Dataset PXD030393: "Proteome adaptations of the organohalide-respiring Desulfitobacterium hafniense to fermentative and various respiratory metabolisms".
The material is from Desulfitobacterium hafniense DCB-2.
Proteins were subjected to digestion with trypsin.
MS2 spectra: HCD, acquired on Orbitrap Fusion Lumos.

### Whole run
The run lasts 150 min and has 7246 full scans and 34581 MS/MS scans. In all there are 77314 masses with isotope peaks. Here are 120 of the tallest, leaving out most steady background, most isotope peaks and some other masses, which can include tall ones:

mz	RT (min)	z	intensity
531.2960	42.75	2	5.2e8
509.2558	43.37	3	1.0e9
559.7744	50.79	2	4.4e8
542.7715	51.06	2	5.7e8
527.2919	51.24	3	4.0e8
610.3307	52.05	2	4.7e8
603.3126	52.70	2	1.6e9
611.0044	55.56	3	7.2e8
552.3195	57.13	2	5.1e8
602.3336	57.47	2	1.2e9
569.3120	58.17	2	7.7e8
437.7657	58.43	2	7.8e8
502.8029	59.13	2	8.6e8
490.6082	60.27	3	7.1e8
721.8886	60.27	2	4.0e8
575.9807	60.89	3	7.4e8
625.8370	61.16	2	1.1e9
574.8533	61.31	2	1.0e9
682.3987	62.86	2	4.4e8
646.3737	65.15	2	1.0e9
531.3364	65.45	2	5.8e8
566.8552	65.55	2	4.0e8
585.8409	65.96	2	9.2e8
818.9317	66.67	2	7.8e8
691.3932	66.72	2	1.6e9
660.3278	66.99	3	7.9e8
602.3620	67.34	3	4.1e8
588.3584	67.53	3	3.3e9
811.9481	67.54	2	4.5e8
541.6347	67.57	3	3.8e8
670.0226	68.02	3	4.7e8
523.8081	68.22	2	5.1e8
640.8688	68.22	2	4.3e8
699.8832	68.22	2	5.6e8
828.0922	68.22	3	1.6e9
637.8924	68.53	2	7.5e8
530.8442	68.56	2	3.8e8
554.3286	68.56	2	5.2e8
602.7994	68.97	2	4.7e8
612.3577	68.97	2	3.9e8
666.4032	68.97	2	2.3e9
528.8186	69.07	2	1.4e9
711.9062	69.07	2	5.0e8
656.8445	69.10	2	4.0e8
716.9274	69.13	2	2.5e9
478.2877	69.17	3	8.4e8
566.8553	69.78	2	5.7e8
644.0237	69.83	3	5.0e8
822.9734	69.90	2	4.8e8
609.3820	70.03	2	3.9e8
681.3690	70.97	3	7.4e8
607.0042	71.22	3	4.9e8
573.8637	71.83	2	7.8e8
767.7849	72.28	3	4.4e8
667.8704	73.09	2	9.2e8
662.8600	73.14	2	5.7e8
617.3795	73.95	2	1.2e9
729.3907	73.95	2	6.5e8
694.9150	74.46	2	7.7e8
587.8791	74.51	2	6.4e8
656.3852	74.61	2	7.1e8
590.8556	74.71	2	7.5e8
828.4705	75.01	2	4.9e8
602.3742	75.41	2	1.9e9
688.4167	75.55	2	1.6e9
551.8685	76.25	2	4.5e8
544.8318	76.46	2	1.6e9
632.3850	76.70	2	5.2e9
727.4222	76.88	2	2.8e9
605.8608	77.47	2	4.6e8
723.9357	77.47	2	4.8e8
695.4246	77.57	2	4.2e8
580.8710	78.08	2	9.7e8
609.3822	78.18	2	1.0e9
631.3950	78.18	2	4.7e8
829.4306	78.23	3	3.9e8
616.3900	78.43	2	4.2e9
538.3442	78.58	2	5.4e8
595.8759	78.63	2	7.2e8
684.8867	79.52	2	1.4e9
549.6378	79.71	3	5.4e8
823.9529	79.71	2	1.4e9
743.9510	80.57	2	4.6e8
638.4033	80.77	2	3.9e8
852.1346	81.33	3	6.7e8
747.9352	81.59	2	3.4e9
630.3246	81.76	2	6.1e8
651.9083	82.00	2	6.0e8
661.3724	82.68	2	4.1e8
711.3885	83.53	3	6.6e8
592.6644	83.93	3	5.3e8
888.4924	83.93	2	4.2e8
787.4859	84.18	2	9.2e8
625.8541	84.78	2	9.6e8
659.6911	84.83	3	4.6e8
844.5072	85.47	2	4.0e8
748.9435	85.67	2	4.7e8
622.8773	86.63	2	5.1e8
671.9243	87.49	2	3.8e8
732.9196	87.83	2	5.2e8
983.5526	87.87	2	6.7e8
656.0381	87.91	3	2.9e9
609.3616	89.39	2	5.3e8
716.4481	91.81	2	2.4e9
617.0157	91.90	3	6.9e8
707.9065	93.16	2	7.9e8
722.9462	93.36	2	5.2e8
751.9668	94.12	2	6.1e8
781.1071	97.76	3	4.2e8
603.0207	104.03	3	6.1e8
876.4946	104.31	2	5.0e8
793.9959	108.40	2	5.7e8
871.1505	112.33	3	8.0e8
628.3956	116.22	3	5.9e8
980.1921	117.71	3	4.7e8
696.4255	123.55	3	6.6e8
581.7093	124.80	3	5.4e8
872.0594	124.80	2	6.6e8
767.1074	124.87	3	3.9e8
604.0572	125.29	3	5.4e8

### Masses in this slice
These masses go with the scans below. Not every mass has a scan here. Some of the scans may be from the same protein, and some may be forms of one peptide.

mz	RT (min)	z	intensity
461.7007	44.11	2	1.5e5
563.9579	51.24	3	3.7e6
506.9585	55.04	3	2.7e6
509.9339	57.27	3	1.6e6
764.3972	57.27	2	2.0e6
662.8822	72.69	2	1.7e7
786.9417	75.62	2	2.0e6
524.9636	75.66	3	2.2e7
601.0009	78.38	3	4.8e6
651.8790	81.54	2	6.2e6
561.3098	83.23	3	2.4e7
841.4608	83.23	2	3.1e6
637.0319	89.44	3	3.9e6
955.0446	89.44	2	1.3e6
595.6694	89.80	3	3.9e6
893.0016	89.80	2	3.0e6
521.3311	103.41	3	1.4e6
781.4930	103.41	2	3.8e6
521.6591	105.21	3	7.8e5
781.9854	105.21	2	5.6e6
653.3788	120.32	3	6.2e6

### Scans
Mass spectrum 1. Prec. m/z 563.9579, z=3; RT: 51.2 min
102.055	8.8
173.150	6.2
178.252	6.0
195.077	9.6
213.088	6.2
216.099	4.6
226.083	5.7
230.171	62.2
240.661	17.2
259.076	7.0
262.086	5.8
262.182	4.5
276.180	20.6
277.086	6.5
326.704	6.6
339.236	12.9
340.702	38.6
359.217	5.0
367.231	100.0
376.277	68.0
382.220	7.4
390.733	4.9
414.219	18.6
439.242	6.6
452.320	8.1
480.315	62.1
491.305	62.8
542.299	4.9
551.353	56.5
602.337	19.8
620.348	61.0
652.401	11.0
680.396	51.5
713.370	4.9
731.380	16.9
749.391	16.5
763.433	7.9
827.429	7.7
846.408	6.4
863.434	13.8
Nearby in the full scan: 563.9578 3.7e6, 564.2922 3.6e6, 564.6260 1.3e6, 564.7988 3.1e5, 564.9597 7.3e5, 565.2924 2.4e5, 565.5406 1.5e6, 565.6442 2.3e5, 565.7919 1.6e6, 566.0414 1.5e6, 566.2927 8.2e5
Rank 1: [TMT6plex]-HLAEM[Oxidation]NEEDK[TMT6plex]
Match confidence: 0.99
Source protein: Prephenate dehydratase (pheA, B8G013)
Fragment matches:
102.055	8.8 Imm-E
173.150	6.2 unassigned
178.252	6.0 unassigned
195.077	9.6 unassigned
213.088	6.2 unassigned
216.099	4.6 unassigned
226.083	5.7 unassigned
230.171	62.2 cleaved tag
240.661	17.2 b2++
259.076	7.0 int EM[Oxidation]-H2O
262.086	5.8 int M[Oxidation]N
262.182	4.5 unassigned
276.180	20.6 b3++
277.086	6.5 int EM[Oxidation]
326.704	6.6 unassigned
339.236	12.9 a1
340.702	38.6 b4++
359.217	5.0 unassigned
367.231	100.0 b1
376.277	68.0 y1
382.220	7.4 unassigned
390.733	4.9 unassigned
414.219	18.6 b5++
439.242	6.6 unassigned
452.320	8.1 a2
480.315	62.1 b2
491.305	62.8 y2
542.299	4.9 unassigned
551.353	56.5 b3
602.337	19.8 y3-H2O
620.348	61.0 y3
652.401	11.0 a4
680.396	51.5 b4
713.370	4.9 unassigned
731.380	16.9 y4-H2O
749.391	16.5 y4
763.433	7.9 b5-CH4SO
827.429	7.7 b5
846.408	6.4 y5-NH3
863.434	13.8 y5

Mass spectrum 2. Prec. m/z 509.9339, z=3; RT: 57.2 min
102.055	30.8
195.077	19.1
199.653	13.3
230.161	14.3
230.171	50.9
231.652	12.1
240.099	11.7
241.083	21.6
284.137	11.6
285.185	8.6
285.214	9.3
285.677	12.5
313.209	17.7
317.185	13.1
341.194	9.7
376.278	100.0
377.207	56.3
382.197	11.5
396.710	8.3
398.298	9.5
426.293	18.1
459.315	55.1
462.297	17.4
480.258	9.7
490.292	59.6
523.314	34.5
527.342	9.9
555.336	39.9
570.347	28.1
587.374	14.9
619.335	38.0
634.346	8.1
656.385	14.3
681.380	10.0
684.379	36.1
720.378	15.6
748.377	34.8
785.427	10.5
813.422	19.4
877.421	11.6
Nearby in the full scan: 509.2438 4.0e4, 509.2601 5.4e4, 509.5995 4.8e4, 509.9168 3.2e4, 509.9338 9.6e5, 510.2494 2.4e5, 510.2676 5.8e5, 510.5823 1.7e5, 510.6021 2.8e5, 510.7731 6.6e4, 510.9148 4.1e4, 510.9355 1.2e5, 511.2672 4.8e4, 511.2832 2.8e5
Rank 1: [TMT6plex]-M[Oxidation]IEEEQM[Oxidation]K[TMT6plex]
Match confidence: 0.99
Source protein: Large ribosomal subunit protein bL19 (rplS, B8FRL1)
Fragment matches:
102.055	30.8 Imm-E
195.077	19.1 unassigned
199.653	13.3 unassigned
230.161	14.3 unassigned
230.171	50.9 cleaved tag
231.652	12.1 unassigned
240.099	11.7 unassigned
241.083	21.6 unassigned
284.137	11.6 unassigned
285.185	8.6 unassigned
285.214	9.3 unassigned
285.677	12.5 unassigned
313.209	17.7 unassigned
317.185	13.1 unassigned
341.194	9.7 unassigned
376.278	100.0 y1
377.207	56.3 b1
382.197	11.5 y4-NH3++
396.710	8.3 unassigned
398.298	9.5 unassigned
426.293	18.1 b2-CH4SO
459.315	55.1 y2-CH4SO
462.297	17.4 a2
480.258	9.7 unassigned
490.292	59.6 b2
523.314	34.5 y2
527.342	9.9 unassigned
555.336	39.9 b3-CH4SO
570.347	28.1 unassigned
587.374	14.9 y3-CH4SO
619.335	38.0 b3
634.346	8.1 y3-NH3
656.385	14.3 unassigned
681.380	10.0 unassigned
684.379	36.1 b4-CH4SO
720.378	15.6 a4
748.377	34.8 b4
785.427	10.5 unassigned
813.422	19.4 b5-CH4SO
877.421	11.6 b5

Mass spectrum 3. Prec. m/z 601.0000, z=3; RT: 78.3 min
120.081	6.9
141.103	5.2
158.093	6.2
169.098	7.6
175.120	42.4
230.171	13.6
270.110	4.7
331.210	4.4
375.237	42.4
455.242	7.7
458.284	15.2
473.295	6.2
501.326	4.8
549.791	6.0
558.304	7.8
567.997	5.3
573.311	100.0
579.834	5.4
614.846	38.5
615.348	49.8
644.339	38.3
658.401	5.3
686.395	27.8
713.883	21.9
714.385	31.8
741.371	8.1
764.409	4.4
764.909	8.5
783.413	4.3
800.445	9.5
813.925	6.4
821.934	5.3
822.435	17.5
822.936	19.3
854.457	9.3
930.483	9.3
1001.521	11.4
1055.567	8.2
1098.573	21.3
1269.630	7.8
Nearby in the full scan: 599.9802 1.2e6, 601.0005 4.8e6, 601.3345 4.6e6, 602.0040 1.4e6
Rank 1: [TMT6plex]-K[Succinyl]DLPAFRPGDTVR
Match confidence: 0.90
Source protein: Large ribosomal subunit protein bL19 (rplS, B8FRL1)
Fragment matches:
120.081	6.9 Imm-F
141.103	5.2 int PA-CO
158.093	6.2 y1-NH3
169.098	7.6 int PA
175.120	42.4 y1
230.171	13.6 cleaved tag
270.110	4.7 int PGD
331.210	4.4 unassigned
375.237	42.4 y3
455.242	7.7 unassigned
458.284	15.2 b1
473.295	6.2 unassigned
501.326	4.8 unassigned
549.791	6.0 y10-NH3++
558.304	7.8 y10++
567.997	5.3 unassigned
573.311	100.0 b2
579.834	5.4 unassigned
614.846	38.5 y11++
615.348	49.8 y11++ isotope
644.339	38.3 y6
658.401	5.3 a3
686.395	27.8 b3
713.883	21.9 b10++
714.385	31.8 b10++ isotope
741.371	8.1 unassigned
764.409	4.4 b11++
764.909	8.5 unassigned
783.413	4.3 y7-NH3
800.445	9.5 y7
813.925	6.4 unassigned
821.934	5.3 unassigned
822.435	17.5 unassigned
822.936	19.3 unassigned
854.457	9.3 unassigned
930.483	9.3 y8-NH3
1001.521	11.4 y9-NH3
1055.567	8.2 unassigned
1098.573	21.3 y10-NH3
1269.630	7.8 unassigned

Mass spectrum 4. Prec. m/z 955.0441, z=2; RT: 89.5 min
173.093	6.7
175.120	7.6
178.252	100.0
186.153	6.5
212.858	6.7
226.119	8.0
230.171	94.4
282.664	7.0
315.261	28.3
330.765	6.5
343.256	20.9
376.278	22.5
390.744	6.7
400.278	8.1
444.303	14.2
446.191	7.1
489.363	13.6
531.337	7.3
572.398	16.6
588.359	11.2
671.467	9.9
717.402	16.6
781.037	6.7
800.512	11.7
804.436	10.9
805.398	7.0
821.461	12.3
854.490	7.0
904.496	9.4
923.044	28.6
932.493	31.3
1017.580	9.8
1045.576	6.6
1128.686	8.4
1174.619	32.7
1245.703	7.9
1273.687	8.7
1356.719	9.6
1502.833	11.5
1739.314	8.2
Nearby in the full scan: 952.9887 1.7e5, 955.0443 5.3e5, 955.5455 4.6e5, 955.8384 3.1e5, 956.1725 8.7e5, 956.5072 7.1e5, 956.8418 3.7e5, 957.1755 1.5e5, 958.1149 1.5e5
Rank 1: [TMT6plex]-ITSGESQIEVM[Oxidation]LK[TMT6plex]
Match confidence: 0.99
Source protein: Ribosomal protein L7Ae/L30e/S12e/Gadd45 (Dhaf_3677, B8FR07)
Fragment matches:
173.093	6.7 unassigned
175.120	7.6 unassigned
178.252	100.0 unassigned
186.153	6.5 unassigned
212.858	6.7 unassigned
226.119	8.0 unassigned
230.171	94.4 cleaved tag
282.664	7.0 unassigned
315.261	28.3 a1
330.765	6.5 unassigned
343.256	20.9 b1
376.278	22.5 y1
390.744	6.7 unassigned
400.278	8.1 unassigned
444.303	14.2 b2
446.191	7.1 unassigned
489.363	13.6 y2
531.337	7.3 b3
572.398	16.6 y3-CH4SO
588.359	11.2 b4
671.467	9.9 y4-CH4SO
717.402	16.6 b5
781.037	6.7 unassigned
800.512	11.7 y5-CH4SO
804.436	10.9 b6
805.398	7.0 unassigned
821.461	12.3 unassigned
854.490	7.0 unassigned
904.496	9.4 a7
923.044	28.6 prec-CH4SO++
932.493	31.3 b7
1017.580	9.8 a8
1045.576	6.6 b8
1128.686	8.4 y8-CH4SO
1174.619	32.7 b9
1245.703	7.9 a10
1273.687	8.7 b10
1356.719	9.6 b11-CH4SO
1502.833	11.5 y12-CH4SO
1739.314	8.2 unassigned

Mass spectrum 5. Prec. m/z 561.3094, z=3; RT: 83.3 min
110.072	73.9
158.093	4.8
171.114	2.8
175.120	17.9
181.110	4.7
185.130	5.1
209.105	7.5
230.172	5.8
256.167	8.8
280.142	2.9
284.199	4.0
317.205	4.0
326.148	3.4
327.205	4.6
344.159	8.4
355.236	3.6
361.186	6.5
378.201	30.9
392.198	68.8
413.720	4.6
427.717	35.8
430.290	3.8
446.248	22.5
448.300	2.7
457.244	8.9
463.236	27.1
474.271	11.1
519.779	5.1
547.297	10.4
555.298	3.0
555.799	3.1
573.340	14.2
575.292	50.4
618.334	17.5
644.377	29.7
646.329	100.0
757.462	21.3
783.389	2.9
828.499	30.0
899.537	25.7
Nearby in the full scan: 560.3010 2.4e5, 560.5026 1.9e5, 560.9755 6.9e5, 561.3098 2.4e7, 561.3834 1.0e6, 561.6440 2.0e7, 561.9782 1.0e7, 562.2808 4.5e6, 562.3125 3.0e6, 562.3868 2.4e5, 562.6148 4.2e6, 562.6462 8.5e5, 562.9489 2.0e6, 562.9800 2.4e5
Rank 1: [TMT6plex]-TDEAHAALAVLGER
Match confidence: 0.99
Source protein: Farnesyl diphosphate synthase (Dhaf_3491, B8FQ48)
Fragment matches:
110.072	73.9 Imm-H
158.093	4.8 y1-NH3
171.114	2.8 int AV
175.120	17.9 y1
181.110	4.7 int AH-CO
185.130	5.1 int AL
209.105	7.5 int AH
230.172	5.8 cleaved tag
256.167	8.8 int AAL
280.142	2.9 int AHA
284.199	4.0 int LAV
317.205	4.0 unassigned
326.148	3.4 unassigned
327.205	4.6 int AALA
344.159	8.4 y3-NH3
355.236	3.6 int ALAV
361.186	6.5 y3
378.201	30.9 unassigned
392.198	68.8 b5++
413.720	4.6 unassigned
427.717	35.8 b6++
430.290	3.8 unassigned
446.248	22.5 b2
448.300	2.7 unassigned
457.244	8.9 y4-NH3
463.236	27.1 b7++
474.271	11.1 y4
519.779	5.1 b8++
547.297	10.4 a3
555.298	3.0 b9++
555.799	3.1 b9++ isotope
573.340	14.2 y5
575.292	50.4 b3
618.334	17.5 a4
644.377	29.7 y6
646.329	100.0 b4
757.462	21.3 y7
783.389	2.9 b5
828.499	30.0 y8
899.537	25.7 y9

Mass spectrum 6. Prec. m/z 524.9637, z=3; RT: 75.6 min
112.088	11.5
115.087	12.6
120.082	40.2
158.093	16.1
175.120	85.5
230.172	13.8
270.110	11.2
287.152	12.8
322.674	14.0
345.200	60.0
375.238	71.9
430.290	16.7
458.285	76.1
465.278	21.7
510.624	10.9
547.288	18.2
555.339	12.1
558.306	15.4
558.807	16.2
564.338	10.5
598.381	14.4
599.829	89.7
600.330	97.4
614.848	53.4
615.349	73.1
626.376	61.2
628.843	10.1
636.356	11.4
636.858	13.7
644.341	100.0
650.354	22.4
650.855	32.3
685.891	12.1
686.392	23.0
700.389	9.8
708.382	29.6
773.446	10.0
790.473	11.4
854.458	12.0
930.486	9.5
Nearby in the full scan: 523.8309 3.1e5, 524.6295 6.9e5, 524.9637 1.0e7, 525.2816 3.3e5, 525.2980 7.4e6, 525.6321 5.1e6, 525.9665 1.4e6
Against scan 3, the neutral mass is about 228.11 Da lighter. The peaks in common include that scan's y1, y3, y6, y10++ and y11++. Shifted by that mass, divided by the ion's charge: scan 3's b2 to 345.200 (b1 here), b3 to 458.285 (b2 here), b10++ to 599.829 (b9++ here), b11++ to 650.354 (b10++ here).
Rank 1: [TMT6plex]-DLPAFRPGDTVR
Match confidence: 0.99
Source protein: Large ribosomal subunit protein bL19 (rplS, B8FRL1)
Fragment matches:
112.088	11.5 Imm-R-NH3
115.087	12.6 unassigned
120.082	40.2 Imm-F
158.093	16.1 y1-NH3
175.120	85.5 y1
230.172	13.8 cleaved tag
270.110	11.2 int PGD
287.152	12.8 unassigned
322.674	14.0 y6++
345.200	60.0 b1
375.238	71.9 y3
430.290	16.7 a2
458.285	76.1 b2
465.278	21.7 b6++
510.624	10.9 unassigned
547.288	18.2 y5
555.339	12.1 b3
558.306	15.4 y10++
558.807	16.2 y10++ isotope
564.338	10.5 unassigned
598.381	14.4 a4
599.829	89.7 b9++
600.330	97.4 b9++ isotope
614.848	53.4 y11++
615.349	73.1 y11++ isotope
626.376	61.2 b4
628.843	10.1 unassigned
636.356	11.4 unassigned
636.858	13.7 unassigned
644.341	100.0 y6
650.354	22.4 b10++
650.855	32.3 b10++ isotope
685.891	12.1 unassigned
686.392	23.0 unassigned
700.389	9.8 unassigned
708.382	29.6 unassigned
773.446	10.0 b5
790.473	11.4 unassigned
854.458	12.0 unassigned
930.486	9.5 y8-NH3

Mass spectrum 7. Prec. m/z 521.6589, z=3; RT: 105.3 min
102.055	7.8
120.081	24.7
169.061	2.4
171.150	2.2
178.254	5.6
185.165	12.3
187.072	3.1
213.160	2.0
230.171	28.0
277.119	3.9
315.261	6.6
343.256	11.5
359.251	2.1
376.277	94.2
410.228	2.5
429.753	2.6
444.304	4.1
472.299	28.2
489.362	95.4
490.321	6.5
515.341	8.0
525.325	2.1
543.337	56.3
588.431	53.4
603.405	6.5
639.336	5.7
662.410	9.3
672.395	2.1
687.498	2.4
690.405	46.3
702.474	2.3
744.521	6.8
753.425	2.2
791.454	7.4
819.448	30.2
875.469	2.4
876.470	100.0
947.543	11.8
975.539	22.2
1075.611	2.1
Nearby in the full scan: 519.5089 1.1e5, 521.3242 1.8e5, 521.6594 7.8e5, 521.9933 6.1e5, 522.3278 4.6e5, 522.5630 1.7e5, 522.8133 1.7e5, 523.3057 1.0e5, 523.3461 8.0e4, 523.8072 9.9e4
Rank 1: [TMT6plex]-IQ[Deamidated]AFEGVVIK[TMT6plex]
Match confidence: 0.99
Source protein: Large ribosomal subunit protein bL19 (rplS, B8FRL1)
Fragment matches:
102.055	7.8 Imm-E
120.081	24.7 Imm-F
169.061	2.4 int EG-H2O
171.150	2.2 unassigned
178.254	5.6 unassigned
185.165	12.3 int VI-CO
187.072	3.1 int EG
213.160	2.0 int VI
230.171	28.0 cleaved tag
277.119	3.9 int FE
315.261	6.6 a1
343.256	11.5 b1
359.251	2.1 y1-NH3
376.277	94.2 y1
410.228	2.5 unassigned
429.753	2.6 unassigned
444.304	4.1 a2
472.299	28.2 b2
489.362	95.4 y2
490.321	6.5 unassigned
515.341	8.0 a3
525.325	2.1 b3-H2O
543.337	56.3 b3
588.431	53.4 y3
603.405	6.5 unassigned
639.336	5.7 unassigned
662.410	9.3 a4
672.395	2.1 b4-H2O
687.498	2.4 y4
690.405	46.3 b4
702.474	2.3 unassigned
744.521	6.8 y5
753.425	2.2 unassigned
791.454	7.4 a5
819.448	30.2 b5
875.469	2.4 unassigned
876.470	100.0 b6
947.543	11.8 a7
975.539	22.2 b7
1075.611	2.1 unassigned

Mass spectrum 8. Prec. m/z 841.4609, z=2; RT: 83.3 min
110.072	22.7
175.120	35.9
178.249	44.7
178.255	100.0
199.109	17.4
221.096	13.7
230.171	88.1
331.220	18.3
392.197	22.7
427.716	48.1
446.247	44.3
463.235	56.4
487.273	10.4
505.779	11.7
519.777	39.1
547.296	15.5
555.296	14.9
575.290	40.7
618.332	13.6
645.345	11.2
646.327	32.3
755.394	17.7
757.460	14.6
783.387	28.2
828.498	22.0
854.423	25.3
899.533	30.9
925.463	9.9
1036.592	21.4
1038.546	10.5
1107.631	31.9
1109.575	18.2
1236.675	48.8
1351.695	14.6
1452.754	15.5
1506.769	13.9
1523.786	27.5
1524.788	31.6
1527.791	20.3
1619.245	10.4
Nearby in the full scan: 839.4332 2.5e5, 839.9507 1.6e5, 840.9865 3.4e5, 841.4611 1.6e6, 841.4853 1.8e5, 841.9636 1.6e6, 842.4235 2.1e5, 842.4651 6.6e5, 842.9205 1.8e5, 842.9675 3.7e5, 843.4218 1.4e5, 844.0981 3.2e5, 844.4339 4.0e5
The same neutral mass as scan 5, at another charge and at about the same time. Recurring here: scan 5's b5, b7++, b8++, b9++, y1, y7, y8 and y9.
Rank 1: [TMT6plex]-TDEAHAALAVLGER
Match confidence: 0.99
Source protein: Farnesyl diphosphate synthase (Dhaf_3491, B8FQ48)
Fragment matches:
110.072	22.7 Imm-H
175.120	35.9 y1
178.249	44.7 unassigned
178.255	100.0 unassigned
199.109	17.4 unassigned
221.096	13.7 unassigned
230.171	88.1 cleaved tag
331.220	18.3 b1
392.197	22.7 unassigned
427.716	48.1 unassigned
446.247	44.3 b2
463.235	56.4 b7++
487.273	10.4 unassigned
505.779	11.7 unassigned
519.777	39.1 b8++
547.296	15.5 a3
555.296	14.9 b9++
575.290	40.7 b3
618.332	13.6 a4
645.345	11.2 unassigned
646.327	32.3 b4
755.394	17.7 a5
757.460	14.6 y7
783.387	28.2 b5
828.498	22.0 y8
854.423	25.3 b6
899.533	30.9 y9
925.463	9.9 b7
1036.592	21.4 y10
1038.546	10.5 b8
1107.631	31.9 y11
1109.575	18.2 b9
1236.675	48.8 y12
1351.695	14.6 y13
1452.754	15.5 unassigned
1506.769	13.9 unassigned
1523.786	27.5 unassigned
1524.788	31.6 unassigned
1527.791	20.3 unassigned
1619.245	10.4 unassigned

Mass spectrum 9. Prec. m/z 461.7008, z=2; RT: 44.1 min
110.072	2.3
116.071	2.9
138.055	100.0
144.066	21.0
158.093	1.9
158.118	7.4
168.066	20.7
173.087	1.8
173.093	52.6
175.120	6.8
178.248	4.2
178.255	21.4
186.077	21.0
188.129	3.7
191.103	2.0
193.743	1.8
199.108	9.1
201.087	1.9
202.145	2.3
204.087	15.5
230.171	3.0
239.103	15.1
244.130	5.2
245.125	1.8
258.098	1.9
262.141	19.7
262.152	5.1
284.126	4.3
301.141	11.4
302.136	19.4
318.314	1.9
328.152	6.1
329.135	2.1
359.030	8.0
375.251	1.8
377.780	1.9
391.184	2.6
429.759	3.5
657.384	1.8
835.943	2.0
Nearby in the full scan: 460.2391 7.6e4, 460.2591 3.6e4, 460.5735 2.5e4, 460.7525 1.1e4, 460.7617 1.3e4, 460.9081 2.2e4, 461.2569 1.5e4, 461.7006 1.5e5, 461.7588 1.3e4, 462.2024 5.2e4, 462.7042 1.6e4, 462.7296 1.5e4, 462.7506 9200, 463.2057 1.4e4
Rank 1: none found

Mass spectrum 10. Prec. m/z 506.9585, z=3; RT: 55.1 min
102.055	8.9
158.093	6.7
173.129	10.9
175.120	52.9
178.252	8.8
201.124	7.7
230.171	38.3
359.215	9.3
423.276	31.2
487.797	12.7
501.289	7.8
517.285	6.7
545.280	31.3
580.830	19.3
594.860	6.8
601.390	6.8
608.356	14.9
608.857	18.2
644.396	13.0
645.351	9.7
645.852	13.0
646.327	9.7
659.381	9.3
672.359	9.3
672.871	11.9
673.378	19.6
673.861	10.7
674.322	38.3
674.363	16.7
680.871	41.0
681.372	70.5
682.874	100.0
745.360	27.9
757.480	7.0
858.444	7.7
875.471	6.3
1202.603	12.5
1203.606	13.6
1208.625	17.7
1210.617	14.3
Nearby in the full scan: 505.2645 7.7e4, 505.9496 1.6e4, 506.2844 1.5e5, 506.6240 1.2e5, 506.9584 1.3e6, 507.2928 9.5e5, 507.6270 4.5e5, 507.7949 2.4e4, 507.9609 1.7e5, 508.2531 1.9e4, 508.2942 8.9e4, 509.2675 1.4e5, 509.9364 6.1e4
Rank 1: [TMT6plex]-EGEEALK[TMT6plex]ER
Match confidence: 0.99
Source protein: nitrite reductase (cytochrome; ammonia-forming) (Dhaf_4234, B8FUH1)
Fragment matches:
102.055	8.9 Imm-E
158.093	6.7 y1-NH3
173.129	10.9 unassigned
175.120	52.9 y1
178.252	8.8 unassigned
201.124	7.7 unassigned
230.171	38.3 cleaved tag
359.215	9.3 b1
423.276	31.2 y5++
487.797	12.7 y6++
501.289	7.8 unassigned
517.285	6.7 a3
545.280	31.3 b3
580.830	19.3 y8++
594.860	6.8 unassigned
601.390	6.8 unassigned
608.356	14.9 b7++
608.857	18.2 b7++ isotope
644.396	13.0 y3-NH3
645.351	9.7 unassigned
645.852	13.0 unassigned
646.327	9.7 a4
659.381	9.3 unassigned
672.359	9.3 unassigned
672.871	11.9 b8++
673.378	19.6 unassigned
673.861	10.7 unassigned
674.322	38.3 b4
674.363	16.7 unassigned
680.871	41.0 unassigned
681.372	70.5 unassigned
682.874	100.0 unassigned
745.360	27.9 b5
757.480	7.0 y4-NH3
858.444	7.7 b6
875.471	6.3 unassigned
1202.603	12.5 unassigned
1203.606	13.6 unassigned
1208.625	17.7 unassigned
1210.617	14.3 unassigned

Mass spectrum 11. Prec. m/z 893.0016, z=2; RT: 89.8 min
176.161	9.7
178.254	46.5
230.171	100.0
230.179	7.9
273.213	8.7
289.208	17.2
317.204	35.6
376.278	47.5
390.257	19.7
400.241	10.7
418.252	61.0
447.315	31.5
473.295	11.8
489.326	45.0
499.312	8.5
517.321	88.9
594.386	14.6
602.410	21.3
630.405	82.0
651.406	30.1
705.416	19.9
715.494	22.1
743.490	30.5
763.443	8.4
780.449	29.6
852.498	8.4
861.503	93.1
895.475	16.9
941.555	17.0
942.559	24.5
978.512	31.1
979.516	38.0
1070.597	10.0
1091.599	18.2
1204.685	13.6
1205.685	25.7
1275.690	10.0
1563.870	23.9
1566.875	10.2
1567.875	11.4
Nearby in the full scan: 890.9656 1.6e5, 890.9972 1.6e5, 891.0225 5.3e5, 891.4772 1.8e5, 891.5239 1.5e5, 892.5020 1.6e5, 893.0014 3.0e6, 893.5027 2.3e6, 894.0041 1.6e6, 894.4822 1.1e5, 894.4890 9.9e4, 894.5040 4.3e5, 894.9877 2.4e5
Rank 1: [TMT6plex]-STVLIM[Oxidation]DEGFAK[TMT6plex]
Match confidence: 0.99
Source protein: Ribosomal protein L7Ae/L30e/S12e/Gadd45 (Dhaf_3677, B8FR07)
Fragment matches:
176.161	9.7 unassigned
178.254	46.5 unassigned
230.171	100.0 cleaved tag
230.179	7.9 unassigned
273.213	8.7 unassigned
289.208	17.2 a1
317.204	35.6 b1
376.278	47.5 y1
390.257	19.7 a2
400.241	10.7 b2-H2O
418.252	61.0 b2
447.315	31.5 y2
473.295	11.8 unassigned
489.326	45.0 a3
499.312	8.5 b3-H2O
517.321	88.9 b3
594.386	14.6 y3
602.410	21.3 a4
630.405	82.0 b4
651.406	30.1 y4
705.416	19.9 unassigned
715.494	22.1 a5
743.490	30.5 b5
763.443	8.4 unassigned
780.449	29.6 y5
852.498	8.4 unassigned
861.503	93.1 unassigned
895.475	16.9 y6
941.555	17.0 b7-CH4SO
942.559	24.5 unassigned
978.512	31.1 y7-CH4SO
979.516	38.0 y7-CH4SO isotope
1070.597	10.0 b8-CH4SO
1091.599	18.2 y8-CH4SO
1204.685	13.6 y9-CH4SO
1205.685	25.7 unassigned
1275.690	10.0 unassigned
1563.870	23.9 unassigned
1566.875	10.2 unassigned
1567.875	11.4 unassigned

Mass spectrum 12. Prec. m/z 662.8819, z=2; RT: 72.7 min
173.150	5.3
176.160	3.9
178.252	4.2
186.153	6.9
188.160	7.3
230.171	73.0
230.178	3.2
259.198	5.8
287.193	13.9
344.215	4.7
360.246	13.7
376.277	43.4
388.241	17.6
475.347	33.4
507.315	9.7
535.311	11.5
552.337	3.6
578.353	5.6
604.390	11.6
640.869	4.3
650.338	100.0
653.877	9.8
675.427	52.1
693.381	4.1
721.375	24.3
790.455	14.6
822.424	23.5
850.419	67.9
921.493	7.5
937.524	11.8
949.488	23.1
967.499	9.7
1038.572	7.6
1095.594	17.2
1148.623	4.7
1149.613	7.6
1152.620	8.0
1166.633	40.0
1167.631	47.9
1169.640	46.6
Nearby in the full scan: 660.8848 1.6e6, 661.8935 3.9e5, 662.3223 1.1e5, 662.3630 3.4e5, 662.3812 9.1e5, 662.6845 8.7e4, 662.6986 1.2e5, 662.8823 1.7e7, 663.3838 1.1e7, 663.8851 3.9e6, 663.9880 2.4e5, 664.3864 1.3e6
Rank 1: [TMT6plex]-TFNEEVK[TMT6plex]
Match confidence: 0.25
Next best: something else [0.75]
Source protein: Uncharacterized protein (Dhaf_3684, B8FR13), if the peptide is right
Fragment matches:
173.150	5.3 unassigned
176.160	3.9 unassigned
178.252	4.2 unassigned
186.153	6.9 unassigned
188.160	7.3 unassigned
230.171	73.0 cleaved tag
230.178	3.2 unassigned
259.198	5.8 unassigned
287.193	13.9 unassigned
344.215	4.7 unassigned
360.246	13.7 unassigned
376.277	43.4 y1
388.241	17.6 unassigned
475.347	33.4 y2
507.315	9.7 unassigned
535.311	11.5 unassigned
552.337	3.6 unassigned
578.353	5.6 unassigned
604.390	11.6 y3
640.869	4.3 unassigned
650.338	100.0 unassigned
653.877	9.8 prec-H2O++
675.427	52.1 unassigned
693.381	4.1 a4
721.375	24.3 b4
790.455	14.6 unassigned
822.424	23.5 a5
850.419	67.9 b5
921.493	7.5 a6
937.524	11.8 unassigned
949.488	23.1 b6
967.499	9.7 unassigned
1038.572	7.6 unassigned
1095.594	17.2 unassigned
1148.623	4.7 unassigned
1149.613	7.6 unassigned
1152.620	8.0 unassigned
1166.633	40.0 unassigned
1167.631	47.9 unassigned
1169.640	46.6 unassigned

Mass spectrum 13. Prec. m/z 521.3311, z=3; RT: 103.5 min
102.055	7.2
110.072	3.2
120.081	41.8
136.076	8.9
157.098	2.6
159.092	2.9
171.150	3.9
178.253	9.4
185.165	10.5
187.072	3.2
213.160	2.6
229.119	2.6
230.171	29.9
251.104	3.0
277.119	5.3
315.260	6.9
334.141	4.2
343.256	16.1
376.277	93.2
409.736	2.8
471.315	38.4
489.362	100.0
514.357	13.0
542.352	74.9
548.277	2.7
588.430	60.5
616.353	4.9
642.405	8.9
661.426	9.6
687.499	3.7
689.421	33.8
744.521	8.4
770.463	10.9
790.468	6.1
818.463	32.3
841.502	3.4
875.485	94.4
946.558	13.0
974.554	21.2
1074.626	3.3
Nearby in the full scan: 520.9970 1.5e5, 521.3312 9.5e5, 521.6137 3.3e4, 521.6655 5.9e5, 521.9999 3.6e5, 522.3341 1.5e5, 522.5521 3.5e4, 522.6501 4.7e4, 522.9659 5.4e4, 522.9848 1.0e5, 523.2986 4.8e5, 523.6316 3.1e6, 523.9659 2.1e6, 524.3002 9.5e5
Compared with scan 7, the neutral mass is about 0.98 Da lighter. Shared peaks include that scan's b1, y1, y2, y3, y4 and y5. Shifted by that mass: that scan's b2 to 471.315, b3 to 542.352, b4 to 689.421, b5 to 818.463, b6 to 875.485.
Rank 1: [TMT6plex]-IQAFEGVVIK[TMT6plex]
Match confidence: 0.99
Source protein: Large ribosomal subunit protein bL19 (rplS, B8FRL1)
Fragment matches:
102.055	7.2 Imm-E
110.072	3.2 unassigned
120.081	41.8 Imm-F
136.076	8.9 unassigned
157.098	2.6 int GV
159.092	2.9 unassigned
171.150	3.9 unassigned
178.253	9.4 unassigned
185.165	10.5 int VI-CO
187.072	3.2 int EG
213.160	2.6 int VI
229.119	2.6 unassigned
230.171	29.9 cleaved tag
251.104	3.0 unassigned
277.119	5.3 int FE
315.260	6.9 a1
334.141	4.2 int FEG
343.256	16.1 b1
376.277	93.2 y1
409.736	2.8 unassigned
471.315	38.4 b2
489.362	100.0 y2
514.357	13.0 a3
542.352	74.9 b3
548.277	2.7 unassigned
588.430	60.5 y3
616.353	4.9 unassigned
642.405	8.9 unassigned
661.426	9.6 a4
687.499	3.7 y4
689.421	33.8 b4
744.521	8.4 y5
770.463	10.9 unassigned
790.468	6.1 a5
818.463	32.3 b5
841.502	3.4 unassigned
875.485	94.4 b6
946.558	13.0 a7
974.554	21.2 b7
1074.626	3.3 unassigned

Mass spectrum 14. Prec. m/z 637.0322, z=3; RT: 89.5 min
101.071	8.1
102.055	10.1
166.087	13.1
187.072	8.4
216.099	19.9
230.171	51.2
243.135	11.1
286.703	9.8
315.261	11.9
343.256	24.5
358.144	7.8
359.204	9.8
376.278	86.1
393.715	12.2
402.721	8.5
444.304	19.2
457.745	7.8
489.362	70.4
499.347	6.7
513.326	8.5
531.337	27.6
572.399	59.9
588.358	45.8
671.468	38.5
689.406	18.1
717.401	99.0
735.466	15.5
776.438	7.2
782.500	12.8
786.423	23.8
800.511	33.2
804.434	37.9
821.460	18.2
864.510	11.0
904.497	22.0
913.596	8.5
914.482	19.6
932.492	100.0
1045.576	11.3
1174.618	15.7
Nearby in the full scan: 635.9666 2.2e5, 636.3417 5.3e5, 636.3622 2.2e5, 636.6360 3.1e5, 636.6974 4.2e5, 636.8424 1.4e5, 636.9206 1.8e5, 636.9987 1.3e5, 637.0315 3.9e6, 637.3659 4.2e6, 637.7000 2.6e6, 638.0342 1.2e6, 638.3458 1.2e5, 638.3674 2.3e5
Same neutral mass as scan 4, at another charge and at about the same time. Shared peaks include that scan's b4, b5, b6, b7, b8, b9, y1 and y2.
Rank 1: [TMT6plex]-ITSGESQIEVM[Oxidation]LK[TMT6plex]
Match confidence: 0.99
Source protein: Ribosomal protein L7Ae/L30e/S12e/Gadd45 (Dhaf_3677, B8FR07)
Fragment matches:
101.071	8.1 Imm-Q
102.055	10.1 Imm-E
166.087	13.1 unassigned
187.072	8.4 int GE
216.099	19.9 int SQ
230.171	51.2 cleaved tag
243.135	11.1 int IE
286.703	9.8 unassigned
315.261	11.9 a1
343.256	24.5 b1
358.144	7.8 unassigned
359.204	9.8 unassigned
376.278	86.1 y1
393.715	12.2 unassigned
402.721	8.5 unassigned
444.304	19.2 b2
457.745	7.8 unassigned
489.362	70.4 y2
499.347	6.7 unassigned
513.326	8.5 b3-H2O
531.337	27.6 b3
572.399	59.9 y3-CH4SO
588.358	45.8 b4
671.468	38.5 y4-CH4SO
689.406	18.1 a5
717.401	99.0 b5
735.466	15.5 y4
776.438	7.2 a6
782.500	12.8 unassigned
786.423	23.8 b6-H2O
800.511	33.2 y5-CH4SO
804.434	37.9 b6
821.460	18.2 unassigned
864.510	11.0 y5
904.497	22.0 a7
913.596	8.5 y6-CH4SO
914.482	19.6 b7-H2O
932.492	100.0 b7
1045.576	11.3 b8
1174.618	15.7 b9

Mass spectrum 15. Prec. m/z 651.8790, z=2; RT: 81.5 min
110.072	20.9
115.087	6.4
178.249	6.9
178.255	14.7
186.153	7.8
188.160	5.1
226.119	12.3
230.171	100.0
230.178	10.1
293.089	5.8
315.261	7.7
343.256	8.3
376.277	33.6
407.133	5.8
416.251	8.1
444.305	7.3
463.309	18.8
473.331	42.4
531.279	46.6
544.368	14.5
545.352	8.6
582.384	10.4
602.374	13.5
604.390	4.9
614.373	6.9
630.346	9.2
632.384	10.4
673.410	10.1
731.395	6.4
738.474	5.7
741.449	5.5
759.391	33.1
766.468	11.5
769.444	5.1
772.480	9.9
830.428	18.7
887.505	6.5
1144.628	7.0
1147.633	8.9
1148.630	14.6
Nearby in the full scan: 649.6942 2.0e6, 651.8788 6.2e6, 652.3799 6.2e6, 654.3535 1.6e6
Rank 1: [TMT6plex]-WDVEAPK[TMT6plex]
Match confidence: 0.99
Source protein: nitrite reductase (cytochrome; ammonia-forming) (Dhaf_4234, B8FUH1)
Fragment matches:
110.072	20.9 unassigned
115.087	6.4 unassigned
178.249	6.9 unassigned
178.255	14.7 unassigned
186.153	7.8 unassigned
188.160	5.1 unassigned
226.119	12.3 unassigned
230.171	100.0 cleaved tag
230.178	10.1 unassigned
293.089	5.8 unassigned
315.261	7.7 unassigned
343.256	8.3 unassigned
376.277	33.6 y1
407.133	5.8 unassigned
416.251	8.1 b1
444.305	7.3 unassigned
463.309	18.8 unassigned
473.331	42.4 y2
531.279	46.6 b2
544.368	14.5 y3
545.352	8.6 unassigned
582.384	10.4 unassigned
602.374	13.5 unassigned
604.390	4.9 unassigned
614.373	6.9 unassigned
630.346	9.2 b3
632.384	10.4 unassigned
673.410	10.1 y4
731.395	6.4 a4
738.474	5.7 unassigned
741.449	5.5 unassigned
759.391	33.1 b4
766.468	11.5 unassigned
769.444	5.1 unassigned
772.480	9.9 y5
830.428	18.7 b5
887.505	6.5 y6
1144.628	7.0 unassigned
1147.633	8.9 unassigned
1148.630	14.6 unassigned

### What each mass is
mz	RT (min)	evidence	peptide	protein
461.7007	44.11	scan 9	unlabelled	-
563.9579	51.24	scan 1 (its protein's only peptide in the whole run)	[TMT6plex]-HLAEM[Oxidation]NEEDK[TMT6plex]	pheA (rests on one peptide)
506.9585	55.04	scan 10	[TMT6plex]-EGEEALK[TMT6plex]ER	nitrite reductase (cytochrome; ammonia-forming) (B8FUH1)
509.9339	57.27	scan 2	[TMT6plex]-M[Oxidation]IEEEQM[Oxidation]K[TMT6plex]	rplS
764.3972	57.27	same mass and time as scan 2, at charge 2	[TMT6plex]-M[Oxidation]IEEEQM[Oxidation]K[TMT6plex]	rplS
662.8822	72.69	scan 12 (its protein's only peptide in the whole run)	[TMT6plex]-TFNEEVK[TMT6plex] (only a guess)	Uncharacterized protein (B8FR13), if the peptide is right (rests on one peptide)
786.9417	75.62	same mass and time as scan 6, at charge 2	[TMT6plex]-DLPAFRPGDTVR	rplS
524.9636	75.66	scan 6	[TMT6plex]-DLPAFRPGDTVR	rplS
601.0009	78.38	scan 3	[TMT6plex]-K[Succinyl]DLPAFRPGDTVR	rplS
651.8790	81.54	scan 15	[TMT6plex]-WDVEAPK[TMT6plex]	nitrite reductase (cytochrome; ammonia-forming) (B8FUH1)
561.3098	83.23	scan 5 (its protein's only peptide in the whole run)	[TMT6plex]-TDEAHAALAVLGER	Farnesyl diphosphate synthase (B8FQ48) (rests on one peptide)
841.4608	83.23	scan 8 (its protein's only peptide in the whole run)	[TMT6plex]-TDEAHAALAVLGER	Farnesyl diphosphate synthase (B8FQ48) (rests on one peptide)
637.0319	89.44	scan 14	[TMT6plex]-ITSGESQIEVM[Oxidation]LK[TMT6plex]	Ribosomal protein L7Ae/L30e/S12e/Gadd45 (B8FR07)
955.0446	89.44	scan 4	[TMT6plex]-ITSGESQIEVM[Oxidation]LK[TMT6plex]	Ribosomal protein L7Ae/L30e/S12e/Gadd45 (B8FR07)
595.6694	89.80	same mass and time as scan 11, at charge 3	[TMT6plex]-STVLIM[Oxidation]DEGFAK[TMT6plex]	Ribosomal protein L7Ae/L30e/S12e/Gadd45 (B8FR07)
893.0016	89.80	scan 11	[TMT6plex]-STVLIM[Oxidation]DEGFAK[TMT6plex]	Ribosomal protein L7Ae/L30e/S12e/Gadd45 (B8FR07)
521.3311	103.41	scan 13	[TMT6plex]-IQAFEGVVIK[TMT6plex]	rplS
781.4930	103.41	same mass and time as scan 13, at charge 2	[TMT6plex]-IQAFEGVVIK[TMT6plex]	rplS
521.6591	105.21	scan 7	[TMT6plex]-IQ[Deamidated]AFEGVVIK[TMT6plex]	rplS
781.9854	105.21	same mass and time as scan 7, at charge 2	[TMT6plex]-IQ[Deamidated]AFEGVVIK[TMT6plex]	rplS
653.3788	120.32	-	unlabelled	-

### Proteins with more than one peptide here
- Scans 2, 3, 6, 7 and 13: 4 peptides of Large ribosomal subunit protein bL19 (rplS, B8FRL1). These scans cover residues 6-26 and 39-48 of its 113 residues.
- Scans 4, 11 and 14: 2 peptides of Ribosomal protein L7Ae/L30e/S12e/Gadd45 (Dhaf_3677, B8FR07). These scans cover residues 18-30 and 80-91 of its 98 residues.
- Scans 10 and 15: 2 peptides of nitrite reductase (cytochrome; ammonia-forming) (Dhaf_4234, B8FUH1). These scans cover residues 302-310 and 410-416 of its 434 residues.